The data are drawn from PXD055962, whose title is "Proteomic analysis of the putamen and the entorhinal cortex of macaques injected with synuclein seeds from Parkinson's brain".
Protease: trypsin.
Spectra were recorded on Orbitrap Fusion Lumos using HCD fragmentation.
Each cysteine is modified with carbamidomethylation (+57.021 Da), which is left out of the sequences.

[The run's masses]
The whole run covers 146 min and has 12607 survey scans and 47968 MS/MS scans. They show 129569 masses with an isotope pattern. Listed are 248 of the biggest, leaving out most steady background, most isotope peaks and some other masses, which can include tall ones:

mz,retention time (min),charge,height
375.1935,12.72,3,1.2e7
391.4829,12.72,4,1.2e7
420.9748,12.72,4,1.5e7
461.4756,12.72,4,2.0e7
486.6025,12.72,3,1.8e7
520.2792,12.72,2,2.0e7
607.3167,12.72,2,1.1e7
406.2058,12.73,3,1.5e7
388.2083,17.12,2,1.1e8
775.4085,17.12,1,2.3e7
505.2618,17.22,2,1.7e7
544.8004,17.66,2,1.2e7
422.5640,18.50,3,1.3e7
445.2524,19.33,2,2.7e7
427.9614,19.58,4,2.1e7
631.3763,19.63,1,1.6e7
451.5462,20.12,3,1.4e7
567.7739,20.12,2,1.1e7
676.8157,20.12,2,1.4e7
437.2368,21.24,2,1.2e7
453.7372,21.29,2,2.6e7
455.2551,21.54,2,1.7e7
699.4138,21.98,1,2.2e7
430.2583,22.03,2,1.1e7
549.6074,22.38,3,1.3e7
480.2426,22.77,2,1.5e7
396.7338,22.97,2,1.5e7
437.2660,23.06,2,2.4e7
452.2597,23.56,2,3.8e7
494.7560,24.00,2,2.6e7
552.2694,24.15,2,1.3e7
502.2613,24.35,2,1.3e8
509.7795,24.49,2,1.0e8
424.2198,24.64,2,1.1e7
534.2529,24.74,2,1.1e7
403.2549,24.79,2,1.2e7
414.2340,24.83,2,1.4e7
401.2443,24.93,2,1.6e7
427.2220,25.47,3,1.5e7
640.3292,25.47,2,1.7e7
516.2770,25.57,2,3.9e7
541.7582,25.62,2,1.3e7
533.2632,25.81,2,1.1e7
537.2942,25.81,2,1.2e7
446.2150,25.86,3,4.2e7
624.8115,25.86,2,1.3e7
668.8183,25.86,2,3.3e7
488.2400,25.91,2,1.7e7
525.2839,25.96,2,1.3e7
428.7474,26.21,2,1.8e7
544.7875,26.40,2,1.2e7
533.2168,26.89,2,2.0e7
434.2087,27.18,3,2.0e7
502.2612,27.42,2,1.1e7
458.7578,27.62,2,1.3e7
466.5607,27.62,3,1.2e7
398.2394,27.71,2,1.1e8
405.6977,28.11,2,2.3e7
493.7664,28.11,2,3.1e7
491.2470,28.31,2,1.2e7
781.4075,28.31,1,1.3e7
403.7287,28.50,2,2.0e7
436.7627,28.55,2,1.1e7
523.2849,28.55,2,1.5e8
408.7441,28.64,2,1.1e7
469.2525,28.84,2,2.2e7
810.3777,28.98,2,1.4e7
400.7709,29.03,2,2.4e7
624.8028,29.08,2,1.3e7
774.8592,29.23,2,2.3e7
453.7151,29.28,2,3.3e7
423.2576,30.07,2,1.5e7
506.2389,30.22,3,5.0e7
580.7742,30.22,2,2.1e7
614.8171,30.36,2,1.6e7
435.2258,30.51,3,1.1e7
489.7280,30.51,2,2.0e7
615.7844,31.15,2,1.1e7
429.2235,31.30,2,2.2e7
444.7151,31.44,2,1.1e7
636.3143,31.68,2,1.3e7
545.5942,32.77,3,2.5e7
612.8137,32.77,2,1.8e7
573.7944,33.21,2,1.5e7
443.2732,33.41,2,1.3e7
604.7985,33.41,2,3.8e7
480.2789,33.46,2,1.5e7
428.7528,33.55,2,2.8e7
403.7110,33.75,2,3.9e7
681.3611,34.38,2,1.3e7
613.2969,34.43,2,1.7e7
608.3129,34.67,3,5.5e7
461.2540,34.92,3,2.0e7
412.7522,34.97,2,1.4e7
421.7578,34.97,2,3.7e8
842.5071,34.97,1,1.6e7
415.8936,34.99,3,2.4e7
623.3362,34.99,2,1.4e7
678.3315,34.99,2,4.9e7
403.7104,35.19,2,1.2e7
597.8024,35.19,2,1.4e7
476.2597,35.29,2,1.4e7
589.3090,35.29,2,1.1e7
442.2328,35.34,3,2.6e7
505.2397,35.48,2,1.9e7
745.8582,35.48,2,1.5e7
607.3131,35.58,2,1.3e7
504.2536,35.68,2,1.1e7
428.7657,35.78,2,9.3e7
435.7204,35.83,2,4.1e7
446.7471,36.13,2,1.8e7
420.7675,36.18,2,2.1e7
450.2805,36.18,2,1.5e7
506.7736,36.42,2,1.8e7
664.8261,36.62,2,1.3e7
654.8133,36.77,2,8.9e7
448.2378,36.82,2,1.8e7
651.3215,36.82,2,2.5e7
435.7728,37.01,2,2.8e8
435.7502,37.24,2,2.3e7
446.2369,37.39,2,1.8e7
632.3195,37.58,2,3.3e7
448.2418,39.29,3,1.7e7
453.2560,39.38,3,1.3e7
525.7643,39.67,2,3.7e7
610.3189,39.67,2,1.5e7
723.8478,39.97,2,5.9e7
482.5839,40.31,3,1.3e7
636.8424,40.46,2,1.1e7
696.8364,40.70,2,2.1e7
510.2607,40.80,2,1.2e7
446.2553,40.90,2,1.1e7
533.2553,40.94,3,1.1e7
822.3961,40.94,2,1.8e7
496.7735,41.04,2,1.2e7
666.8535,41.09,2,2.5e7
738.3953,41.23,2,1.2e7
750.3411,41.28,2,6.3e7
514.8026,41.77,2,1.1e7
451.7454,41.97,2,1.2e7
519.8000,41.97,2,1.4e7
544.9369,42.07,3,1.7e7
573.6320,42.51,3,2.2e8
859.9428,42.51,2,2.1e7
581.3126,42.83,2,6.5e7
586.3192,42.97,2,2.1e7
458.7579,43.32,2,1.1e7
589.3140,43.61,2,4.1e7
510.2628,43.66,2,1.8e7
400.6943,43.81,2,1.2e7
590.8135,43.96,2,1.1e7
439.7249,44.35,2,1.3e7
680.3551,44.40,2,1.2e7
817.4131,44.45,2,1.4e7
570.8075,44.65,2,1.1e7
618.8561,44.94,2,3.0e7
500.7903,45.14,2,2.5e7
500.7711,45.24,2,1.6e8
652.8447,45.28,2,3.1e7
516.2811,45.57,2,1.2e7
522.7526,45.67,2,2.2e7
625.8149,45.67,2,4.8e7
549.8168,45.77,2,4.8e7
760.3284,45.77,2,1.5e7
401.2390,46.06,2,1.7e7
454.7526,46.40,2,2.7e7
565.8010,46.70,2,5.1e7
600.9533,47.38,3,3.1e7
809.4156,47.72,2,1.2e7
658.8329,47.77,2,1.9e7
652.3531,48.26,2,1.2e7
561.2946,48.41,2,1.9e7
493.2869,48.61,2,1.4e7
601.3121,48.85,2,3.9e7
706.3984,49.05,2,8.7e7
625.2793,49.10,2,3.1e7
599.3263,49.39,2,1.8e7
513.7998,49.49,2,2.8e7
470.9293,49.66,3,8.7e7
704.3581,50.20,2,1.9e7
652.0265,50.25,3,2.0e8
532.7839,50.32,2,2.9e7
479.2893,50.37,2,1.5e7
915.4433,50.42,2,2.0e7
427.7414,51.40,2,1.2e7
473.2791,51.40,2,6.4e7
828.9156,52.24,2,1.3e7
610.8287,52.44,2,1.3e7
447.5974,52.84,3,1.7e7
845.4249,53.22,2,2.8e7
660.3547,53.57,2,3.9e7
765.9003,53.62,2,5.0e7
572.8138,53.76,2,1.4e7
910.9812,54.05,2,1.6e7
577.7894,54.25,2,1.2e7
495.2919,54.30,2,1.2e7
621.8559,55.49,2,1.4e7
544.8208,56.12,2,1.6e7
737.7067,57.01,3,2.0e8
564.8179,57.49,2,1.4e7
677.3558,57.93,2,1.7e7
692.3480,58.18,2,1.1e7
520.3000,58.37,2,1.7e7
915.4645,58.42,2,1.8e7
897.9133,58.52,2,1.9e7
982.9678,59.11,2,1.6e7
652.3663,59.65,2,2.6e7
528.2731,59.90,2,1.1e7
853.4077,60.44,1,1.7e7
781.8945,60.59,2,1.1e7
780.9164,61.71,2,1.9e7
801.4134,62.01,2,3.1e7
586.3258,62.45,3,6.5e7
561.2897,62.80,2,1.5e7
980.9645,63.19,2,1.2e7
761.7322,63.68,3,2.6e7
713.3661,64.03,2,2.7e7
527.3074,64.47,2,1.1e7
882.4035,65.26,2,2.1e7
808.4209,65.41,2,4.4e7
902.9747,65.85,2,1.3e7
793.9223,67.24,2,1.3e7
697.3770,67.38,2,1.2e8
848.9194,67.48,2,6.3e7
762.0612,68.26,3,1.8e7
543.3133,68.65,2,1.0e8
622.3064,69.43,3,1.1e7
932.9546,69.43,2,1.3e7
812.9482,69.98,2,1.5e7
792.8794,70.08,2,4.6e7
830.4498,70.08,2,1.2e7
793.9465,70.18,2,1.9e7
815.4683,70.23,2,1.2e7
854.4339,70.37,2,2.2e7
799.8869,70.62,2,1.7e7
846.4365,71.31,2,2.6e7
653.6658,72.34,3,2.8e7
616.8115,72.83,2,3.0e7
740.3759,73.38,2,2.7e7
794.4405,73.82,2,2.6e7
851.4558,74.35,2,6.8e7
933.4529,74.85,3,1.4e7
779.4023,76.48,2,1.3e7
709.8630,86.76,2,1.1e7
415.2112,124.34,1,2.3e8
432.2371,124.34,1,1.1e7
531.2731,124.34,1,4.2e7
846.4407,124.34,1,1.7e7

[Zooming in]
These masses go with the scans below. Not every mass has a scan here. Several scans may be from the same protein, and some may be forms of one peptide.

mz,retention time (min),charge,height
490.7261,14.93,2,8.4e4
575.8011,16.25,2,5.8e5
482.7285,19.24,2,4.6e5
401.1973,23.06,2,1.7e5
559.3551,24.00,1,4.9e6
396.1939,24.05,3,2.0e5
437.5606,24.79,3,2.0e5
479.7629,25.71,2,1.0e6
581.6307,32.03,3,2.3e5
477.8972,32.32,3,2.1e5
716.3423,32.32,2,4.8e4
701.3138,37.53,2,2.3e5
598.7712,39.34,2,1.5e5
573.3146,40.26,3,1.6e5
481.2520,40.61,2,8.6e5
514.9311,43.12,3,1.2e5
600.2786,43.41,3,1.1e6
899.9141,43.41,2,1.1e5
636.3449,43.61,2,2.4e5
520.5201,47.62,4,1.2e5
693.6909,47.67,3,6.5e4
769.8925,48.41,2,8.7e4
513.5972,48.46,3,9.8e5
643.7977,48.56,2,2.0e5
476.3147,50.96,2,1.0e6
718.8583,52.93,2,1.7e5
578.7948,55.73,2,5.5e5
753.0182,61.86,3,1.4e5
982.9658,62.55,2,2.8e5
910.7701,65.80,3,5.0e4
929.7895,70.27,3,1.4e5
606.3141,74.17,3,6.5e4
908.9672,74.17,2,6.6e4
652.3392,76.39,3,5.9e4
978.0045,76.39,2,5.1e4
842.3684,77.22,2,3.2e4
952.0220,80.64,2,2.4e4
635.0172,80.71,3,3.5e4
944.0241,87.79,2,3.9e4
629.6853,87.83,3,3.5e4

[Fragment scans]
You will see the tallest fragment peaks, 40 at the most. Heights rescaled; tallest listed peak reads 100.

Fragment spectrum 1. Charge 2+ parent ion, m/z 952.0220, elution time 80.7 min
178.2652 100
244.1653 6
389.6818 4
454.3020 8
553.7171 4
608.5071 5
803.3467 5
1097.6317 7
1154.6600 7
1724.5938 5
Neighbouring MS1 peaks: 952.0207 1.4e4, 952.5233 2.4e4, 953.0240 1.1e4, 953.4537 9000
Assigned peaks: 244.1653: y2 +PK, 454.3020: y4 +PL, 1097.6317: y10, 1154.6600: y11 +G
Possible sequences:
1. LFEM(ox)VLGPAVYNVPLPK (confidence 90%)

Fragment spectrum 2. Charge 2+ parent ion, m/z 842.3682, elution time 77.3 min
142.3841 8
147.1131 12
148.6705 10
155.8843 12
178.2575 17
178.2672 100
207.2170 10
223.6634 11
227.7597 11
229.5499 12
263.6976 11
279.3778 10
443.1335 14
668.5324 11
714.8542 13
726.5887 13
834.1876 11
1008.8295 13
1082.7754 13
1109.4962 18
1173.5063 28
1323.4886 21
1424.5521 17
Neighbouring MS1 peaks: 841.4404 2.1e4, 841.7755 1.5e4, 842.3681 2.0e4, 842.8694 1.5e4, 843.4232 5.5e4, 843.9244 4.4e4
Assigned peaks: none made
Possible sequences: unknown

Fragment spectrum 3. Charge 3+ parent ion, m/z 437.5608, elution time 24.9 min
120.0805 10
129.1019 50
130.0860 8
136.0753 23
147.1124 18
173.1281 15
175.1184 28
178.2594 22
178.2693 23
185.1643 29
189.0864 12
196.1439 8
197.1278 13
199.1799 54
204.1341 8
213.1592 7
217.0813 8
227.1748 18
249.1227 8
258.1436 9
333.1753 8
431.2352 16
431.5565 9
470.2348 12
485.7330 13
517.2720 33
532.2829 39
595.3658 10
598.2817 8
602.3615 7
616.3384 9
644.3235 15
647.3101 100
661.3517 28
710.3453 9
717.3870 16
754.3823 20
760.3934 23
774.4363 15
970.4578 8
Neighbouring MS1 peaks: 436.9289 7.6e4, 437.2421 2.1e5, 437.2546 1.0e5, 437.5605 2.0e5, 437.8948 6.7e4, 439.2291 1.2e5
Assigned peaks: 147.1124: y1 +K, 333.1753: y3 +AD, 470.2348: y4 +H, 754.3823: y7 +GNI, 970.4578: y9 +SE, 485.7330: y9^2+, 129.1019: y1-H2O, 130.0860: y1-NH3, 710.3453: b7-H2O, 431.5565: p-H2O^3+
Possible sequences:
1. QLVSEGNIHADK (confidence 90%)

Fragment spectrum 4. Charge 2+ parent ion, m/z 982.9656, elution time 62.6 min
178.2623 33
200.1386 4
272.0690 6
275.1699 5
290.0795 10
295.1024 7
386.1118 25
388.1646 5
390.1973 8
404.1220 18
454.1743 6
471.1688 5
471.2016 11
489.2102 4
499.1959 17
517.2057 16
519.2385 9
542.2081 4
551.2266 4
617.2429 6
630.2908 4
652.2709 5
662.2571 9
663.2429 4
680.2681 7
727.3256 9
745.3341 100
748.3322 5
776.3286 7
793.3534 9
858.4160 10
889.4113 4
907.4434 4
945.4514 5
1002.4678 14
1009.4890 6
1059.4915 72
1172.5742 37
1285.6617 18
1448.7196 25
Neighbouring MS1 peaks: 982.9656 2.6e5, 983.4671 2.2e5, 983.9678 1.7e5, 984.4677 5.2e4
Assigned peaks: 275.1699: y3 +AGK, 390.1973: y4 +D, 519.2385: y5 +E, 745.3341: y7 +PE, 858.4160: y8 +I, 945.4514: y9 +S, 1002.4678: y10 +G, 1059.4915: y11 +G, 1172.5742: y12 +I, 1285.6617: y13 +L, 1448.7196: y14 +Y, 290.0795: b2 +EC, 404.1220: b3 +N, 517.2057: b4 +I, 680.2681: b5 +Y, 793.3534: b6 +L, 727.3256: y7-H2O, 272.0690: b2-H2O, 386.1118: b3-H2O, 499.1959: b4-H2O, 662.2571: b5-H2O, 663.2429: b5-NH3, 776.3286: b6-NH3, 889.4113: b7-NH3, 489.2102: a4, 652.2709: a5, 388.1646: int. CNI, 471.1688: int. PEED, 542.2081: int. PEEDA, 551.2266: int. CNIY
Possible sequences:
1. ECNIYLIGGSIPEEDAGK (confidence 99%)

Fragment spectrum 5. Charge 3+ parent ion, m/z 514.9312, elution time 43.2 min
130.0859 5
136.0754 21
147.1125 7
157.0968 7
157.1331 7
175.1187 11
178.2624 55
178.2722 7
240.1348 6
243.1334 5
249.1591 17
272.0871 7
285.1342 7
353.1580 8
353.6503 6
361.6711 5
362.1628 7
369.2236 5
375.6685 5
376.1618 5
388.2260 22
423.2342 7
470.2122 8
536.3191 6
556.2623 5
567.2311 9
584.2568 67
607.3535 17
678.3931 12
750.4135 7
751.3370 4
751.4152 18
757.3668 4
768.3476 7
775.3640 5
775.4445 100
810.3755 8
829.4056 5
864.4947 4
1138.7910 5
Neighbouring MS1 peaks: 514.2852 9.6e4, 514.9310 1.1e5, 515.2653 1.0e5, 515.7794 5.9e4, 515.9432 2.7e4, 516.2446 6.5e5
Assigned peaks: 175.1187: y1 +R, 423.2342: y3 +TF, 536.3191: y4 +L, 607.3535: y5 +A, 678.3931: y6 +A, 775.4445: y7 +P, 388.2260: y7^2+, 285.1342: b2 +HF, 470.2122: b4 +AN, 584.2568: b5 +N, 768.3476: b7 +PS, 567.2311: b5-NH3, 375.6685: b7-H2O^2+, 376.1618: b7-NH3^2+, 556.2623: a5, 240.1348: int. PAA
Possible sequences:
1. HFANNPSPAALTFR (confidence 99%)

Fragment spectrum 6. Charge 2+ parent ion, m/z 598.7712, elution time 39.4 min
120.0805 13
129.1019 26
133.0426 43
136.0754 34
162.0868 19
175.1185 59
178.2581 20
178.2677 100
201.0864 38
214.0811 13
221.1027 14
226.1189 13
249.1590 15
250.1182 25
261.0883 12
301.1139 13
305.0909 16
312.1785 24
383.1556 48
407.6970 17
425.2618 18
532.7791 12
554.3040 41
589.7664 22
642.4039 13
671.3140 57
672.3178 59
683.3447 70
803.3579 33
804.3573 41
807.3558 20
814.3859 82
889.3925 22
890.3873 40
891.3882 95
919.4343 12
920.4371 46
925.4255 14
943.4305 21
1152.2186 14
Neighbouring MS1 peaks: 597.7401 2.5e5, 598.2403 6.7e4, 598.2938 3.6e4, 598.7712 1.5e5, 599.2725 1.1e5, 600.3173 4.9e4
Assigned peaks: 175.1185: y1 +R, 312.1785: y2 +H, 425.2618: y3 +L, 554.3040: y4 +E, 683.3447: y5 +E, 814.3859: y6 +M, 407.6970: y6^2+, 943.4305: y7 +E, 383.1556: b4, 925.4255: y7-H2O, 226.1189: a3, 589.7664: p-H2O^2+
Possible sequences:
1. (pyro)-QAAEMEELHR (confidence 99%)

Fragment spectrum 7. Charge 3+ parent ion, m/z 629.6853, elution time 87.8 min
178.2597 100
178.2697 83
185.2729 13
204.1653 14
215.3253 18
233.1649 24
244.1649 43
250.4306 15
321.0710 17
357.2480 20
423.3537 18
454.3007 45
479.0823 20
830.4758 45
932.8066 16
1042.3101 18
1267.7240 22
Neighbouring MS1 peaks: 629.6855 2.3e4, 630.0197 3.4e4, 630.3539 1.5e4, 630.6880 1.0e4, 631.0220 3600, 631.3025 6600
Assigned peaks: 244.1649: y2 +PK, 357.2480: y3 +L, 454.3007: y4 +P, 830.4758: y7 +YNV, 233.1649: a2
Possible sequences:
1. LFEMVLGPAVYNVPLPK (confidence 90%)

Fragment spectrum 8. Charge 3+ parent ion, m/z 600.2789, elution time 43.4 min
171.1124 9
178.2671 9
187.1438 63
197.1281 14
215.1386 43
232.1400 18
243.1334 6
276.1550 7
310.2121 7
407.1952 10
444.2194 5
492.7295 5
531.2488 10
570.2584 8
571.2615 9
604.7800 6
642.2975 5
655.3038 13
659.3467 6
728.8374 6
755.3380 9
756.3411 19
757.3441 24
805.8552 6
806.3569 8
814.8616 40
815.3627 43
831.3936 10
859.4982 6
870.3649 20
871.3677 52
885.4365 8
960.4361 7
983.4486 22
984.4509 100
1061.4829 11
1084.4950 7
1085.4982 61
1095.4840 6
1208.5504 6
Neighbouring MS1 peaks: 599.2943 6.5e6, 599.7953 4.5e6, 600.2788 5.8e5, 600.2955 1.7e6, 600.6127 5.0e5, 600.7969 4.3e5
Assigned peaks: 232.1400: y2 +GR, 444.2194: y4 +PD, 531.2488: y5 +S, 659.3467: y6 +K, 831.3936: y8 +GD, 960.4361: y9 +E, 1061.4829: y10 +T, 1208.5504: y11 +F, 604.7800: y11^2+, 655.3038: y12^2+ +T, 728.8374: y13^2+ +F, 757.3441: y14^2+ +G, 814.8616: y15^2+ +D, 171.1124: b2 +AV, 407.1952: y8-H2O^2+, 805.8552: y15-H2O^2+, 806.3569: y15-H2O^2+ iso1, 815.3627: y15^2+ iso1
Possible sequences:
1. AVDGFTFTEGDKSPDGR (confidence 99%)

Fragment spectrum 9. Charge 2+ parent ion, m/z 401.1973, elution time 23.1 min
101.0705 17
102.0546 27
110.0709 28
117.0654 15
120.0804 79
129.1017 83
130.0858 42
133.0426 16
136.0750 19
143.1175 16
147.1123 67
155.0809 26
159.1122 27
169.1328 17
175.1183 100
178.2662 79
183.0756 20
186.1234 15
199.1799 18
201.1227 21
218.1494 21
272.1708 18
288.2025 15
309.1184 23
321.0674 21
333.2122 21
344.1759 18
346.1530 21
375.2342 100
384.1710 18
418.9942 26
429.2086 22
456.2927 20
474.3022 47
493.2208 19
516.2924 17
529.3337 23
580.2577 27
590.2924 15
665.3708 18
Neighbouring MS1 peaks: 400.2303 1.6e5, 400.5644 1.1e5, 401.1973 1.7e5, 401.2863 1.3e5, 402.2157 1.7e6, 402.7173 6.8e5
Assigned peaks: 147.1123: y1 +K, 218.1494: y2 +A, 590.2924: y5 +DAW, 344.1759: y6^2+ +P, 129.1017: y1-H2O, 130.0858: y1-NH3, 201.1227: y2-NH3, 309.1184: b3-H2O
Possible sequences:
1. NPDAWAK (confidence 98%)

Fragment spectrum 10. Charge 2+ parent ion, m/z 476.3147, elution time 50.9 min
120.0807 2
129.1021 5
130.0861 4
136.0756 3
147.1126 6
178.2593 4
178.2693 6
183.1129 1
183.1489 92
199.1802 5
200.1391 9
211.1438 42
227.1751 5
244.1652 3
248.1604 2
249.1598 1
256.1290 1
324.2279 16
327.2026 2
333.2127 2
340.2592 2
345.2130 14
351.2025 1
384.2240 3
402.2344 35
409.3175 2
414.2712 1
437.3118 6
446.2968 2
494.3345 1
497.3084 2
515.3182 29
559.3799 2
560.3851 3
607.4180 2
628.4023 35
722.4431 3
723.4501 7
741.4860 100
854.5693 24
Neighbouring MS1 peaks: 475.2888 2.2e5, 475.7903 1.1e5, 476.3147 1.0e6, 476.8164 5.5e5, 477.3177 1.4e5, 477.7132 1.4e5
Assigned peaks: 147.1126: y1 +K, 248.1604: y2 +T, 345.2130: y3 +P, 402.2344: y4 +G, 515.3182: y5 +L, 628.4023: y6 +I, 741.4860: y7 +I, 854.5693: y8 +I, 211.1438: b2 +PI, 324.2279: b3 +I, 437.3118: b4 +I, 607.4180: b6 +LG, 129.1021: y1-H2O, 130.0861: y1-NH3, 327.2026: y3-H2O, 384.2240: y4-H2O, 497.3084: y5-H2O, 249.1598: y5-H2O^2+, 183.1489: a2, 409.3175: a4, 199.1802: int. II-CO, 227.1751: int. II, 256.1290: int. GPT, 340.2592: int. III
Possible sequences:
1. PIIILGPTK (confidence 99%)

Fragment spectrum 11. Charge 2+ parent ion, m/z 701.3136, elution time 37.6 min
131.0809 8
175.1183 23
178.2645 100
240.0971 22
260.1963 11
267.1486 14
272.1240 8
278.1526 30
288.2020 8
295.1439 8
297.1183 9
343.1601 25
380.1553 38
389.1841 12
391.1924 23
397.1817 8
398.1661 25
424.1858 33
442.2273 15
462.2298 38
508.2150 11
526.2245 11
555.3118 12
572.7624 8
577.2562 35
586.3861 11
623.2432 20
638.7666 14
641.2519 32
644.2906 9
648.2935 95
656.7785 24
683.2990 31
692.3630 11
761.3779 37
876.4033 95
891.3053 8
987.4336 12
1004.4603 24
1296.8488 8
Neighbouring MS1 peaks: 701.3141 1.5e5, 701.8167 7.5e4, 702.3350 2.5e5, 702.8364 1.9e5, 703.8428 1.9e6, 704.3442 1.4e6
Assigned peaks: none made
Possible sequences: not identified

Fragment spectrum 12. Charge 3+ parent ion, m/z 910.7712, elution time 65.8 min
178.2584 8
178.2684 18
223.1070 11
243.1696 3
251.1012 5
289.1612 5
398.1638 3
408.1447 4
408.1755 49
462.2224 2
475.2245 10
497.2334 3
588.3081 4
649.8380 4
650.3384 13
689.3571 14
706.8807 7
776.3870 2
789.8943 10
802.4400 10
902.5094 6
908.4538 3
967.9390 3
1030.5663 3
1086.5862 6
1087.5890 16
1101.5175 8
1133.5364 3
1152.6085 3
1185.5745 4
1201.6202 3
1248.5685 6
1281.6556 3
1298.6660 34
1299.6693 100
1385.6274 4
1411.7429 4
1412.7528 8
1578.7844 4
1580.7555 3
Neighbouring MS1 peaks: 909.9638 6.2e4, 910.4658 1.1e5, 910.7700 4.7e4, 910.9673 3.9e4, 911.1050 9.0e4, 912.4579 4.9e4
Assigned peaks: 289.1612: y2 +NR, 776.3870: y7, 1133.5364: y10 +EEV, 1248.5685: y11 +N(deam), 1385.6274: y12 +H, 967.9390: y16^2+, 1101.5175: y19^2+ +PAV, 1185.5745: y21^2+ +PA, 1580.7555: b15-NH3
Possible sequences:
1. VSSSPAPAVSWLYHN(deam)EEVTAISDNR (confidence 90%)

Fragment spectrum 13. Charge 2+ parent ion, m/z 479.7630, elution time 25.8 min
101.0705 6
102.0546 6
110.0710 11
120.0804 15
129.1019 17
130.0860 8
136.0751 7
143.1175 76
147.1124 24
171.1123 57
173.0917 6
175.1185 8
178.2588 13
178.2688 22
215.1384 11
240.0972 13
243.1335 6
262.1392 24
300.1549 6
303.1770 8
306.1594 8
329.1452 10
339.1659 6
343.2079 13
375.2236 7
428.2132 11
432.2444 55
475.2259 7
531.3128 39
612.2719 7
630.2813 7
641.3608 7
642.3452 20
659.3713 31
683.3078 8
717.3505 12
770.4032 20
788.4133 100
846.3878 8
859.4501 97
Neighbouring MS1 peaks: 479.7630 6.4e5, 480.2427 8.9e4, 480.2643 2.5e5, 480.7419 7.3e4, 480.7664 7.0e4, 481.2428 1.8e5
Assigned peaks: 147.1124: y1 +K, 262.1392: y2 +D, 375.2236: y3 +I, 432.2444: y4 +G, 531.3128: y5 +V, 659.3713: y6 +Q, 788.4133: y7 +E, 859.4501: y8 +A, 171.1123: b2 +VA, 300.1549: b3 +E, 428.2132: b4 +Q, 129.1019: y1-H2O, 130.0860: y1-NH3, 641.3608: y6-H2O, 642.3452: y6-NH3, 770.4032: y7-H2O, 143.1175: a2, 329.1452: int. AEQ, 101.0705: imm(Q), 102.0546: imm(E)
Possible sequences:
1. VAEQVGIDK (confidence 99%)

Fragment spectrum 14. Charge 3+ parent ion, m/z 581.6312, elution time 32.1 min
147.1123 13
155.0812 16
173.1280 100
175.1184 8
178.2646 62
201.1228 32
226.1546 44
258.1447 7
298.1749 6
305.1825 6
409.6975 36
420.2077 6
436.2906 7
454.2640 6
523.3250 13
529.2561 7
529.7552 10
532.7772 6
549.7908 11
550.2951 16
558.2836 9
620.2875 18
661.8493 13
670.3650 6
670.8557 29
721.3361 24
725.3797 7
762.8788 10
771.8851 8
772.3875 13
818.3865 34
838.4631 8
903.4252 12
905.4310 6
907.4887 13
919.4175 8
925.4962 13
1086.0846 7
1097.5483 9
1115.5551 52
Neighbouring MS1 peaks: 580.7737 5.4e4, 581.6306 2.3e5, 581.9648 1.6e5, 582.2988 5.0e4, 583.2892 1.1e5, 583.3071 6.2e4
Assigned peaks: 147.1123: y1 +K, 305.1825: y3 +SA, 420.2077: y4 +D, 620.2875: y6 +AE, 721.3361: y7 +T, 818.3865: y8 +P, 409.6975: y8^2+, 1115.5551: y11 +PLS, 558.2836: y11^2+, 670.8557: y13^2+ +PK, 771.8851: y15^2+ +SD, 201.1228: b2 +SL, 725.3797: b7, 838.4631: b8 +L, 925.4962: b9 +S, 1097.5483: y11-H2O, 661.8493: y13-H2O^2+, 762.8788: y15-H2O^2+, 907.4887: b9-H2O, 173.1280: a2, 226.1546: int. PK, 298.1749: int. PLS, 436.2906: int. PKPL, 523.3250: int. PKPLS, 772.3875: y15^2+ iso1
Possible sequences:
1. SLSDPKPLSPTAEDSAK (confidence 99%)

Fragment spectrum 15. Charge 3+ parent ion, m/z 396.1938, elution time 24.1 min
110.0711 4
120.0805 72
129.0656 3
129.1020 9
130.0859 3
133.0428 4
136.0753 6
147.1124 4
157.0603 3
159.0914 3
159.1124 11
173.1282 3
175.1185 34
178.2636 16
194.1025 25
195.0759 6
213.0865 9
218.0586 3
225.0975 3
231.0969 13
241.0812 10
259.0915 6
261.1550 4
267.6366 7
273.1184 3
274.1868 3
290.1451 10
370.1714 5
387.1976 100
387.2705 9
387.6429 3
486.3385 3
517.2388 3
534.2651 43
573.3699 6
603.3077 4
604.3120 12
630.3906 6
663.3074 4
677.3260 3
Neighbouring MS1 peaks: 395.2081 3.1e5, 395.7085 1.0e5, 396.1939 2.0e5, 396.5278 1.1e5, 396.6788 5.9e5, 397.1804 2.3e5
Assigned peaks: 147.1124: y1 +K, 261.1550: y2 +N, 129.1020: y1-H2O, 130.0859: y1-NH3, 110.0711: imm(H)
Possible sequences:
1. SDSHLSDALNK (confidence 60%)
2. another sequence or form (confidence 40%)

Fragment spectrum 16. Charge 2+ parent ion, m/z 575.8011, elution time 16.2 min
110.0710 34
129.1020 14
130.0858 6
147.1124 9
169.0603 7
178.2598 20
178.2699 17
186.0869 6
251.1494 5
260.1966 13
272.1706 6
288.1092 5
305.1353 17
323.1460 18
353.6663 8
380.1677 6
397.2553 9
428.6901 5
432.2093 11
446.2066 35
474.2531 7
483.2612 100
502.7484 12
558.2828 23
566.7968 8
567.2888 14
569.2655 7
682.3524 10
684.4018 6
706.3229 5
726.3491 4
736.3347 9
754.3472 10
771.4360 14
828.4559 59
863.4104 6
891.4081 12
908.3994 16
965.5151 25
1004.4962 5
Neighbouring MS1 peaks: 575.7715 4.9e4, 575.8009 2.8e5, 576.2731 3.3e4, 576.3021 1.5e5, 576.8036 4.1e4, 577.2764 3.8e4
Assigned peaks: 147.1124: y1 +K, 260.1966: y2 +I, 397.2553: y3 +H, 684.4018: y6 +SSL, 771.4360: y7 +S, 828.4559: y8 +G, 965.5151: y9 +H, 483.2612: y9^2+, 186.0869: b2 +GQ, 323.1460: b3 +H, 380.1677: b4 +G, 754.3472: b8, 891.4081: b9 +H, 446.2066: b9^2+, 1004.4962: b10 +I, 502.7484: b10^2+, 129.1020: y1-H2O, 130.0858: y1-NH3, 474.2531: y9-H2O^2+, 169.0603: b2-NH3, 305.1353: b3-H2O, 736.3347: b8-H2O, 726.3491: a8, 863.4104: a9, 566.7968: p-H2O^2+, 567.2888: p-NH3^2+, 251.1494: int. LH, 110.0710: imm(H)
Possible sequences:
1. GQHGSSSLHIK (confidence 99%)

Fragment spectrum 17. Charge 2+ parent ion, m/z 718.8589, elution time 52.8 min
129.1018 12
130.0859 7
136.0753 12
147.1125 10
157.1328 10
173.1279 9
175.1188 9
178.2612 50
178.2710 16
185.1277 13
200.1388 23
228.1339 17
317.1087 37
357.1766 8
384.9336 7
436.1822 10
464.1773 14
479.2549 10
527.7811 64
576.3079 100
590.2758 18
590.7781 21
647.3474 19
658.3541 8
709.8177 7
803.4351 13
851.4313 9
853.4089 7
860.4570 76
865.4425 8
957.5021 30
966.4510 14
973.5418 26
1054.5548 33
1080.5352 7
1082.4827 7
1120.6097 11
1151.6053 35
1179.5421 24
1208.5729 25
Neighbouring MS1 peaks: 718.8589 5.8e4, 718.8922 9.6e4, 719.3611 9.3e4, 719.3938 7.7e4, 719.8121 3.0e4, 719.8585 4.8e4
Assigned peaks: 175.1188: y1 +R, 647.3474: y7, 803.4351: y9 +GV, 860.4570: y10 +G, 973.5418: y11 +I, 1120.6097: y12 +F, 317.1087: b3 +SND, 464.1773: b4 +F, 436.1822: a4, 228.1339: int. IGG
Possible sequences:
1. SNDFIGGVSLGSGAR (confidence 90%)

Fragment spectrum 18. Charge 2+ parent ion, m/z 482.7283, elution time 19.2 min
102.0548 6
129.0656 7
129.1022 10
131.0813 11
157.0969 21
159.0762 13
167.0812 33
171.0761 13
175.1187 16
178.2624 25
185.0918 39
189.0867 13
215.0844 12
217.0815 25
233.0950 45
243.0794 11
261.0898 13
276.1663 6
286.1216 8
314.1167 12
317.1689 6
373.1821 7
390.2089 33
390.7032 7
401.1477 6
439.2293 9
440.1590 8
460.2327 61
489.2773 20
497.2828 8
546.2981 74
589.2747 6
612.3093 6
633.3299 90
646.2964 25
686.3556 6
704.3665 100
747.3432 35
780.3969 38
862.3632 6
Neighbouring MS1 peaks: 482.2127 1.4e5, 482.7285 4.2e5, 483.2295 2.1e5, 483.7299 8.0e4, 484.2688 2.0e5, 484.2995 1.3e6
Assigned peaks: 175.1187: y1 +R, 276.1663: y2 +T, 390.2089: y3 +N, 489.2773: y4 +V, 546.2981: y5 +G, 633.3299: y6 +S, 317.1689: y6^2+, 704.3665: y7 +A, 261.0898: b2 +EM, 373.1821: y3-NH3, 686.3556: y7-H2O, 243.0794: b2-H2O, 314.1167: b3-H2O, 401.1477: b4-H2O, 102.0548: a1, 233.0950: a2, 129.1022: int. GV-CO, 131.0813: int. AS-CO, 157.0969: int. GV, 159.0762: int. AS
Possible sequences:
1. EMASGVNTR (confidence 99%)
Likely also present: TDTGEPMGR, 2+, precursor 482.21. Ions: 217.0815: b2, 460.2327: y4, 589.2747: y5, 646.2964: y6, 747.3432: y7

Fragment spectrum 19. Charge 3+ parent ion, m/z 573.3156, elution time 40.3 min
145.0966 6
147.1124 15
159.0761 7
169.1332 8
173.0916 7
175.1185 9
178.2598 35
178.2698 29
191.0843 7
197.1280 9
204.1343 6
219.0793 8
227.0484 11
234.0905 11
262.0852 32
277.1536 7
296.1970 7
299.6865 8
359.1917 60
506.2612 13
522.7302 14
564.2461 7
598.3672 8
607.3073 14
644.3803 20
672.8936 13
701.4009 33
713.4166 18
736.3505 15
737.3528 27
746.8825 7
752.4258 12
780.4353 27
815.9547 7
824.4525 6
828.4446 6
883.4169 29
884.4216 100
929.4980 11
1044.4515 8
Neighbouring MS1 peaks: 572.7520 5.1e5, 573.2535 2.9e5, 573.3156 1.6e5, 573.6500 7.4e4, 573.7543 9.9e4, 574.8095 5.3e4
Assigned peaks: 175.1185: y1 +R, 598.3672: y6, 299.6865: y6^2+, 644.3803: y12^2+, 672.8936: y13^2+ +G, 701.4009: y14^2+ +G, 780.4353: y16^2+ +GT, 159.0761: b2 +AS
Possible sequences:
1. ASGTGGPPRPEIPVGAVR (confidence 90%)
Likely also present: TCFETFPDK, 2+, precursor 572.75. Ions: 147.1124: y1, 262.0852: b2, 359.1917: y3, 506.2612: y4, 607.3073: y5, 736.3505: y6, 883.4169: y7

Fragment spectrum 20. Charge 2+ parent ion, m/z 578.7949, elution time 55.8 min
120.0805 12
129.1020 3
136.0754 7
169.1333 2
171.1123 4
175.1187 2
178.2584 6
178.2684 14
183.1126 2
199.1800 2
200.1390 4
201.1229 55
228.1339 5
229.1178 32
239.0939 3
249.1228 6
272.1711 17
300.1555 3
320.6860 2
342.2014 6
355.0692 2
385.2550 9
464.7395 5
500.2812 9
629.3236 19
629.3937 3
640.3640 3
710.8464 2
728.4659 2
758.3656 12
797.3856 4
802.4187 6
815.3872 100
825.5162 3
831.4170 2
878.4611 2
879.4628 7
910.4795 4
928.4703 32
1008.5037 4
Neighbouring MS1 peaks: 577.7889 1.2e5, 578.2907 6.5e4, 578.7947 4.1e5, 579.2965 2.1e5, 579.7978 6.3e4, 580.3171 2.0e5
Assigned peaks: 175.1187: y1 +R, 272.1711: y2 +P, 385.2550: y3 +I, 500.2812: y4 +D, 629.3236: y5 +E, 758.3656: y6 +E, 815.3872: y7 +G, 928.4703: y8 +L, 464.7395: y8^2+, 229.1178: b2 +DL, 342.2014: b3 +L, 201.1229: a2, 171.1123: int. LG, 300.1555: int. LGE
Possible sequences:
1. DLLGEEDIPR (confidence 99%)

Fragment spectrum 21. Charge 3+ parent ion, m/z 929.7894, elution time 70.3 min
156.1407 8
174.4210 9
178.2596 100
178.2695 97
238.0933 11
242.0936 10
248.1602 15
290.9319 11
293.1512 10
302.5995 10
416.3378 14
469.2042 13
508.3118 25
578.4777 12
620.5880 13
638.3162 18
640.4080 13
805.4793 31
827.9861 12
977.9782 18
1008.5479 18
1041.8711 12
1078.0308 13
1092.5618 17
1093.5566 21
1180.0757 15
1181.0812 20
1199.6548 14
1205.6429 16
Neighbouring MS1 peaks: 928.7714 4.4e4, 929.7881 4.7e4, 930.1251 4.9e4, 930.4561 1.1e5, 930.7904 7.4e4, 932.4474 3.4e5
Assigned peaks: 248.1602: y2 +TK, 508.3118: y4 +FI, 805.4793: y7 +PSI, 1092.5618: y10 +GDD, 1205.6429: y11 +I, 977.9782: y19^2+, 1078.0308: y21^2+ +SI, 1180.0757: y23^2+ +GF, 469.2042: b6-NH3, 1093.5566: y10 iso1
Possible sequences:
1. GNSGLGFSIAGGTDNPHIGDDPSIFITK (confidence 90%)

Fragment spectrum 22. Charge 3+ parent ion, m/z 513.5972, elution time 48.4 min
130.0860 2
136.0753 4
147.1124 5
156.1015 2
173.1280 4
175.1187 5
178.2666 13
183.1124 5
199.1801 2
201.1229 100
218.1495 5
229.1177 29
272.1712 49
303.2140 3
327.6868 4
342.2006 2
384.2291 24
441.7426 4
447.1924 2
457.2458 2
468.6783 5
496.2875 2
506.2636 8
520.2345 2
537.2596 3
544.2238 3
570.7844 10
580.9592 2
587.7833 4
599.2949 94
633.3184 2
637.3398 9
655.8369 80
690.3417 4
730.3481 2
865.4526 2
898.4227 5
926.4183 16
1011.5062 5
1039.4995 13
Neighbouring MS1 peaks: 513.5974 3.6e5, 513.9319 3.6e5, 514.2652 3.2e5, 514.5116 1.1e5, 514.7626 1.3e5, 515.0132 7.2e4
Against scan 20, this peptide measures about 382.19 Da heavier. Shared peaks include scan 20's b2, b3, y1 and y2. Shifted by that mass, divided by the ion's charge: scan 20's y8^2+ to 655.8369 (y11^2+ here).
Assigned peaks: 175.1187: y1 +R, 272.1712: y2 +P, 327.6868: y5^2+ +PRE, 384.2291: y6^2+ +I, 441.7426: y7^2+ +D, 506.2636: y8^2+ +E, 570.7844: y9^2+ +E, 599.2949: y10^2+ +G, 655.8369: y11^2+ +L, 229.1177: b2 +DL, 342.2006: b3 +L, 637.3398: y5-NH3, 865.4526: y7-NH3, 201.1229: a2, 496.2875: int. IPRE
Possible sequences:
1. DLLGEEDIPREPR (confidence 99%)

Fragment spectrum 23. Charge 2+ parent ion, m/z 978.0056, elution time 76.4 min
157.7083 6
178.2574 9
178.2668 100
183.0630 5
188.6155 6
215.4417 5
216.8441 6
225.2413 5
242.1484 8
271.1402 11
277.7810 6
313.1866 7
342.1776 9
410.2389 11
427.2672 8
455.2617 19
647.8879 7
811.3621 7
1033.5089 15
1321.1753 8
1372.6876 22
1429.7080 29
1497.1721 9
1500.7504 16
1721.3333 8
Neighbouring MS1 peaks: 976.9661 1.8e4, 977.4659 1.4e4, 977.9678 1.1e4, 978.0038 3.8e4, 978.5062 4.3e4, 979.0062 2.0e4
Assigned peaks: 1033.5089: y8, 1372.6876: y11 +PEL, 1429.7080: y12 +G, 1500.7504: y13 +A, 242.1484: b3 +ALG, 313.1866: b4 +A, 455.2617: b6 +AA, 427.2672: a6, 271.1402: int. GAAA
Possible sequences:
1. ALGAAAAGPELAQLQEMWK (confidence 90%)

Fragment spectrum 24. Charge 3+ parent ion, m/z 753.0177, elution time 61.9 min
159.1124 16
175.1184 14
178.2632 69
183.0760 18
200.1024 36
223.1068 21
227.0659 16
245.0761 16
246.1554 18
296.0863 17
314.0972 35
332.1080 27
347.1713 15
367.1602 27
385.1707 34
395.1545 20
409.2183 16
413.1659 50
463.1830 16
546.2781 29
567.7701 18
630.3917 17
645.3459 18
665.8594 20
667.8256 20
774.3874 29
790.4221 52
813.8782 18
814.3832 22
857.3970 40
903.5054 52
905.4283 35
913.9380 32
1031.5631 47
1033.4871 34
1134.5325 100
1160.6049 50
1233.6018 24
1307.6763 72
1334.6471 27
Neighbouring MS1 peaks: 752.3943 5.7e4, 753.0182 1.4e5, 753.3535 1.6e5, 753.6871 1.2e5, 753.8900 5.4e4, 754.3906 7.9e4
Assigned peaks: 175.1184: y1 +R, 246.1554: y2 +A, 409.2183: y3 +Y, 546.2781: y4 +H, 645.3459: y5 +V, 774.3874: y6 +E, 905.4283: y7 +M, 1033.4871: y8 +Q, 1134.5325: y9 +T, 567.7701: y9^2+, 1233.6018: y10 +V, 1334.6471: y11 +T, 667.8256: y11^2+, 813.8782: y13^2+ +YE, 857.3970: y14^2+ +S, 913.9380: y15^2+ +L, 245.0761: b2 +ED, 332.1080: b3 +S, 227.0659: b2-H2O, 314.0972: b3-H2O, 413.1659: b4-H2O, 814.3832: y13^2+ iso1
Possible sequences:
1. EDSVLSYETVTQMEVHYAR (confidence 99%)

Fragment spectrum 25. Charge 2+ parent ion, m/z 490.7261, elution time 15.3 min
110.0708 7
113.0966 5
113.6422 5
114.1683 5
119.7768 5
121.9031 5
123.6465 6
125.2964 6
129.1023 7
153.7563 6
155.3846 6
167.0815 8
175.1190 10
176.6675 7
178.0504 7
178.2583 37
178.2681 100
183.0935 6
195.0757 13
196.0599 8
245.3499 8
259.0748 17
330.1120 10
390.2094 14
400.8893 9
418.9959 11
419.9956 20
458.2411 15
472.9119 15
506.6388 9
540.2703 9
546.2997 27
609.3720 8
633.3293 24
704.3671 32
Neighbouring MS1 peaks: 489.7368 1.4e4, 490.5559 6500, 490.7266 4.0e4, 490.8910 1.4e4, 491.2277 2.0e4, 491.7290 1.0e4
Relative to scan 18, the neutral mass is about 16.00 Da heavier. Shared peaks include that scan's y1, y3, y5, y6 and y7.
Assigned peaks: 175.1190: y1 +R, 390.2094: y3 +NT, 546.2997: y5 +GV, 633.3293: y6 +S, 704.3671: y7 +A, 259.0748: b2-H2O, 330.1120: b3-H2O
Possible sequences:
1. EM(ox)ASGVNTR (confidence 99%)

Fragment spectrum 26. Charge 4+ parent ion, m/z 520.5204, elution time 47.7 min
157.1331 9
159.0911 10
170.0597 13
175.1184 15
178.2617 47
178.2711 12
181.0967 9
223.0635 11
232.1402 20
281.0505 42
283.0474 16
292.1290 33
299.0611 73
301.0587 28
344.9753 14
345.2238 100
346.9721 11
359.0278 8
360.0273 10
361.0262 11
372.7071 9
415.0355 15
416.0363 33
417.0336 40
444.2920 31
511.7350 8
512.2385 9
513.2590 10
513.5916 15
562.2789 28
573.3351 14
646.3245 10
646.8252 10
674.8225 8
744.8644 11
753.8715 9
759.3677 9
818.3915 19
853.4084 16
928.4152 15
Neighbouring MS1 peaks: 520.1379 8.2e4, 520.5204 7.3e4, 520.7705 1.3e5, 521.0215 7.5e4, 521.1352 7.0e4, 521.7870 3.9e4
Assigned peaks: 175.1184: y1 +R, 232.1402: y2 +G, 345.2238: y3 +I, 444.2920: y4 +V, 573.3351: y5 +E, 759.3677: b6, 562.2789: b9^2+ +IHN, 646.3245: b11^2+ +PA, 753.8715: b13^2+ +TN, 818.3915: b14^2+ +E, 744.8644: b13-H2O^2+, 159.0911: imm(W), 646.8252: b11^2+ iso1
Possible sequences:
1. SDKWIEIHNPATNEVIGR (confidence 90%)

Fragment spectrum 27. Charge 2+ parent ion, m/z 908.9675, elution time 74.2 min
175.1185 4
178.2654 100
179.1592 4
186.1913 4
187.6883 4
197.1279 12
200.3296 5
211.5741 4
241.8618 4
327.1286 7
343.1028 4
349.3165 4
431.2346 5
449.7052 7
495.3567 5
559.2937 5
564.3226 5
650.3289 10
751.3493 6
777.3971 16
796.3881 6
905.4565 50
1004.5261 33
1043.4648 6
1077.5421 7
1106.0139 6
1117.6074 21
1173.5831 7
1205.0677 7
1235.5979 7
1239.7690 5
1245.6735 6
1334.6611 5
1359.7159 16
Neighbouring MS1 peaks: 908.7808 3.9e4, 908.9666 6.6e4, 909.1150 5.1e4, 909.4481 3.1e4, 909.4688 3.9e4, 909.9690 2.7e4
Assigned peaks: 175.1185: y1 +R, 431.2346: y4 +AGQ, 559.2937: y6 +GA, 777.3971: y8 +AF, 905.4565: y10 +GA, 1004.5261: y11 +V, 1117.6074: y12 +L, 1245.6735: y13 +Q, 1359.7159: y14 +N, 327.1286: b3-H2O, 796.3881: b7-NH3
Possible sequences:
1. ENTLNQLVGAAFGAAGQR (confidence 99%)

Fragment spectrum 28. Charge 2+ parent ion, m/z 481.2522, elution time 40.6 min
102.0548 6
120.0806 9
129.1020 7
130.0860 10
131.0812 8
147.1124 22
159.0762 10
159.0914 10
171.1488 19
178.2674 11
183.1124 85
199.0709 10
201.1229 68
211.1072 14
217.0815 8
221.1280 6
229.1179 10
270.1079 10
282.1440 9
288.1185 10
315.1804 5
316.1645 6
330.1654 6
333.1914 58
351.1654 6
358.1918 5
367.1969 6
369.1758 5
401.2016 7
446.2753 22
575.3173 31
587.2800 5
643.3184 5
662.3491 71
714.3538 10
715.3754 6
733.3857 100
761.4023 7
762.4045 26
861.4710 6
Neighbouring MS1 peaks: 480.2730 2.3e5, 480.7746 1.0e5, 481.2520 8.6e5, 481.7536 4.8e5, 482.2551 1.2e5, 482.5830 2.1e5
Assigned peaks: 147.1124: y1 +K, 333.1914: y2 +W, 446.2753: y3 +I, 575.3173: y4 +E, 662.3491: y5 +S, 733.3857: y6 +A, 367.1969: y6^2+, 229.1179: b2 +EV, 129.1020: y1-H2O, 130.0860: y1-NH3, 315.1804: y2-H2O, 316.1645: y2-NH3, 715.3754: y6-H2O, 358.1918: y6-H2O^2+, 211.1072: b2-H2O, 282.1440: b3-H2O, 369.1758: b4-H2O, 102.0548: a1, 201.1229: a2, 131.0812: int. AS-CO, 159.0762: int. AS, 199.0709: int. SE-H2O, 217.0815: int. SE, 270.1079: int. ASE-H2O, 288.1185: int. ASE, 330.1654: int. SEI, 401.2016: int. ASEI, 159.0914: imm(W)
Possible sequences:
1. EVASEIWK (confidence 99%)

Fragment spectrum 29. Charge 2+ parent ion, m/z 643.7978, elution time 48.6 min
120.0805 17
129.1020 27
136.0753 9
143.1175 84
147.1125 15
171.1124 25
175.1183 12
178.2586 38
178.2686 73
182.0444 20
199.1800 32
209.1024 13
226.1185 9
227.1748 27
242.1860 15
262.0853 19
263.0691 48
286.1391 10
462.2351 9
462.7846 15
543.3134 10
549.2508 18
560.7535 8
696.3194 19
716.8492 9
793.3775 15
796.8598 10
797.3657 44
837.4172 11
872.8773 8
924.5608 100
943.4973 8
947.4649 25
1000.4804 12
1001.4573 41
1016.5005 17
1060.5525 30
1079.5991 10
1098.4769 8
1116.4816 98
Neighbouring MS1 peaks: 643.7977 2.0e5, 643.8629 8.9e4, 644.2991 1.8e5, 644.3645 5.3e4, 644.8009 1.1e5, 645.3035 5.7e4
Relative to scan 8, the neutral mass is about 512.23 Da lighter. Recurring here: that scan's b2. Shifted by that mass: that scan's y6 to 147.1125 (y1 here), y10 to 549.2508 (y5 here), y11 to 696.3194 (y6 here).
Assigned peaks: 147.1125: y1 +K, 549.2508: y5, 696.3194: y6 +F, 797.3657: y7 +T, 1001.4573: y9 +GF, 1116.4816: y10 +D, 171.1124: b2 +AV, 286.1391: b3 +D, 129.1020: y1-H2O, 1098.4769: y10-H2O, 143.1175: a2, 120.0805: imm(F)
Possible sequences:
1. AVDGFTFTEGDK (confidence 99%)

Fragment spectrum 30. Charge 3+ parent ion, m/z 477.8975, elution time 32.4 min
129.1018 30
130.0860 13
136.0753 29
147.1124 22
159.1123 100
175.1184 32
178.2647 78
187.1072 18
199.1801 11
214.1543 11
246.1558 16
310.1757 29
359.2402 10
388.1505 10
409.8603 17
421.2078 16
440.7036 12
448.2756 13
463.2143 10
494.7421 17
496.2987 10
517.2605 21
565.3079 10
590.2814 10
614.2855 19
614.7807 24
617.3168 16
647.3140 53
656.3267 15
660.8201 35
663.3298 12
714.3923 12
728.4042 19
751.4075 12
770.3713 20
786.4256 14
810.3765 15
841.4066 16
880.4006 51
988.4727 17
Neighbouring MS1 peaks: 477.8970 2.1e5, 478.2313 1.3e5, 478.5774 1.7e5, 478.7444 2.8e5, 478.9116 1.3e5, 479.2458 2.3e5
Assigned peaks: 175.1184: y1 +R, 246.1558: y2 +A, 359.2402: y3 +L, 496.2987: y4 +H, 656.3267: y5 +C, 770.3713: y6 +N, 841.4066: y7 +A, 421.2078: y7^2+, 988.4727: y8 +F, 494.7421: y8^2+, 187.1072: b2 +SV, 614.2855: y10-H2O^2+, 614.7807: y10-NH3^2+, 159.1123: a2
Possible sequences:
1. SVQEFANCHLAR (confidence 99%)

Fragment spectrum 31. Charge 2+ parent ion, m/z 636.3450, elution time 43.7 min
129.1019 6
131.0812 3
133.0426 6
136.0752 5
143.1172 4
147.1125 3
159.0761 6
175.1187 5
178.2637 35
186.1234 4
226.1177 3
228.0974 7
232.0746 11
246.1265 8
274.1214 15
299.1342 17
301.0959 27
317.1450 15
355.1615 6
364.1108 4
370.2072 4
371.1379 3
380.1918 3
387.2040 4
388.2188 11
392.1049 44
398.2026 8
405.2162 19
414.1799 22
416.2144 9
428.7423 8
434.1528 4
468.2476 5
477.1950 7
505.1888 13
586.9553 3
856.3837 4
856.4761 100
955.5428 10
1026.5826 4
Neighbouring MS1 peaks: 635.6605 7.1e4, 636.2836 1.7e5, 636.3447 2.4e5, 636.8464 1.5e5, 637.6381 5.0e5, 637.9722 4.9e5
Assigned peaks: 147.1125: y1 +K, 856.4761: y7, 428.7423: y7^2+, 955.5428: y8 +V, 1026.5826: y9 +A, 159.0761: b2 +TG, 317.1450: b4 +SA, 416.2144: b5 +V, 129.1019: y1-H2O, 228.0974: b3-H2O, 299.1342: b4-H2O, 398.2026: b5-H2O, 131.0812: a2, 388.2188: a5, 226.1177: int. PQ, 355.1615: int. PQE, 468.2476: int. PQEL
Possible sequences:
1. TGSAVPQELLEK (confidence 90%)

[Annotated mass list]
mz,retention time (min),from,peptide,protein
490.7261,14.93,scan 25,EM(ox)ASGVNTR,ATP6V0A1
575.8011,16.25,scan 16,GQHGSSSLHIK,NCAM2
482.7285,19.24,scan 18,EMASGVNTR,ATP6V0A1
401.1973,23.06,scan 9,NPDAWAK,Serotransferrin (A0A8I5MY54)
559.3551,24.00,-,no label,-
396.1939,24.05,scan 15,SDSHLSDALNK (uncertain),"ACADVL, if the peptide is right"
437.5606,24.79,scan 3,QLVSEGNIHADK,SPTBN2
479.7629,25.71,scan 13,VAEQVGIDK,SNAP91
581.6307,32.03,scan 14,SLSDPKPLSPTAEDSAK,Protein bassoon (A0A096NDF4)
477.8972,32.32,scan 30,SVQEFANCHLAR,Serotransferrin (A0A8I5MY54)
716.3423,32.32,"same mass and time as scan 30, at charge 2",SVQEFANCHLAR,Serotransferrin (A0A8I5MY54)
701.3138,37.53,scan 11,no label,-
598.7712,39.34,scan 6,(pyro)-QAAEMEELHR,Protein bassoon (A0A096NDF4)
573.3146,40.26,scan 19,ASGTGGPPRPEIPVGAVR,Protein bassoon (A0A096NDF4)
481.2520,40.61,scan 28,EVASEIWK,NCAM2
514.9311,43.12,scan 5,HFANNPSPAALTFR,SGIP1
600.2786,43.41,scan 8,AVDGFTFTEGDKSPDGR,NCAM2
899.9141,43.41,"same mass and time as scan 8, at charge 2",AVDGFTFTEGDKSPDGR,NCAM2
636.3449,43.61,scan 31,TGSAVPQELLEK,THOP1
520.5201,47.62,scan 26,SDKWIEIHNPATNEVIGR,ALDH6A1
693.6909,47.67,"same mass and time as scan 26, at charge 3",SDKWIEIHNPATNEVIGR,ALDH6A1
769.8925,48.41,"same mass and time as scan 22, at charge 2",DLLGEEDIPREPR,DLG4
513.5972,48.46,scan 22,DLLGEEDIPREPR,DLG4
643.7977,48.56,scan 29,AVDGFTFTEGDK,NCAM2
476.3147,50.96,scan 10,PIIILGPTK,DLG4
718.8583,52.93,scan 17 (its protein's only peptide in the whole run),SNDFIGGVSLGSGAR,DOC2A (rests on one peptide)
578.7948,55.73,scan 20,DLLGEEDIPR,DLG4
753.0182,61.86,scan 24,EDSVLSYETVTQMEVHYAR,DLG4
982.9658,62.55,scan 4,ECNIYLIGGSIPEEDAGK,Omega-amidase NIT2 (A0A2I3M134)
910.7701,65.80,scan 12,VSSSPAPAVSWLYHN(deam)EEVTAISDNR,NCAM2
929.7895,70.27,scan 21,GNSGLGFSIAGGTDNPHIGDDPSIFITK,DLG4
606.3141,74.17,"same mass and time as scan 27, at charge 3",ENTLNQLVGAAFGAAGQR,ALDH6A1
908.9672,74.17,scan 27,ENTLNQLVGAAFGAAGQR,ALDH6A1
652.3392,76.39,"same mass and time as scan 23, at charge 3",ALGAAAAGPELAQLQEMWK,SPTBN2
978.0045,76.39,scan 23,ALGAAAAGPELAQLQEMWK,SPTBN2
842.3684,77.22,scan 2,no label,-
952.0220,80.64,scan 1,LFEM(ox)VLGPAVYNVPLPK,IMMT
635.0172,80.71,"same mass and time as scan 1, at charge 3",LFEM(ox)VLGPAVYNVPLPK,IMMT
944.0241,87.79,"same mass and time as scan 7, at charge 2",LFEMVLGPAVYNVPLPK,IMMT
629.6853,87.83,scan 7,LFEMVLGPAVYNVPLPK,IMMT

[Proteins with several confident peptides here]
- Scans 3 and 23: 2 peptides of Spectrin beta chain (SPTBN2, A0A096MRI4, Papio anubis). These scans cover residues 1237-1248 and 1553-1571 of its 2390 residues.
- Scans 6, 14 and 19: 3 peptides of Protein bassoon (A0A096NDF4, Papio anubis). These scans cover residues 462-471, 1643-1660 and 2202-2218 of its 2248 residues.
- Scans 8, 12, 16, 28 and 29: 5 peptides of Neural cell adhesion molecule 2 (NCAM2, A0A096NAB5, Papio anubis). These scans cover residues 138-162, 337-353, 358-368 and 536-543 of its 837 residues.
- Scans 9 and 30: 2 peptides of Serotransferrin (TF, A0A8I5MY54, Papio anubis). These scans cover residues 755-761 and 779-790 of its 891 residues.
- Scans 10, 20, 21, 22 and 24: 5 peptides of Disks large homolog 4 (DLG4, A0A096P2M8, Papio anubis). These scans cover residues 114-141, 343-355 and 560-587 of its 767 residues.
- Scans 26 and 27: 2 peptides of Methylmalonate-semialdehyde/malonate-semialdehyde dehydrogenase [acylating], mitochondrial (ALDH6A1, A0A096N5G8, Papio anubis). These scans cover residues 55-72 and 301-318 of its 537 residues.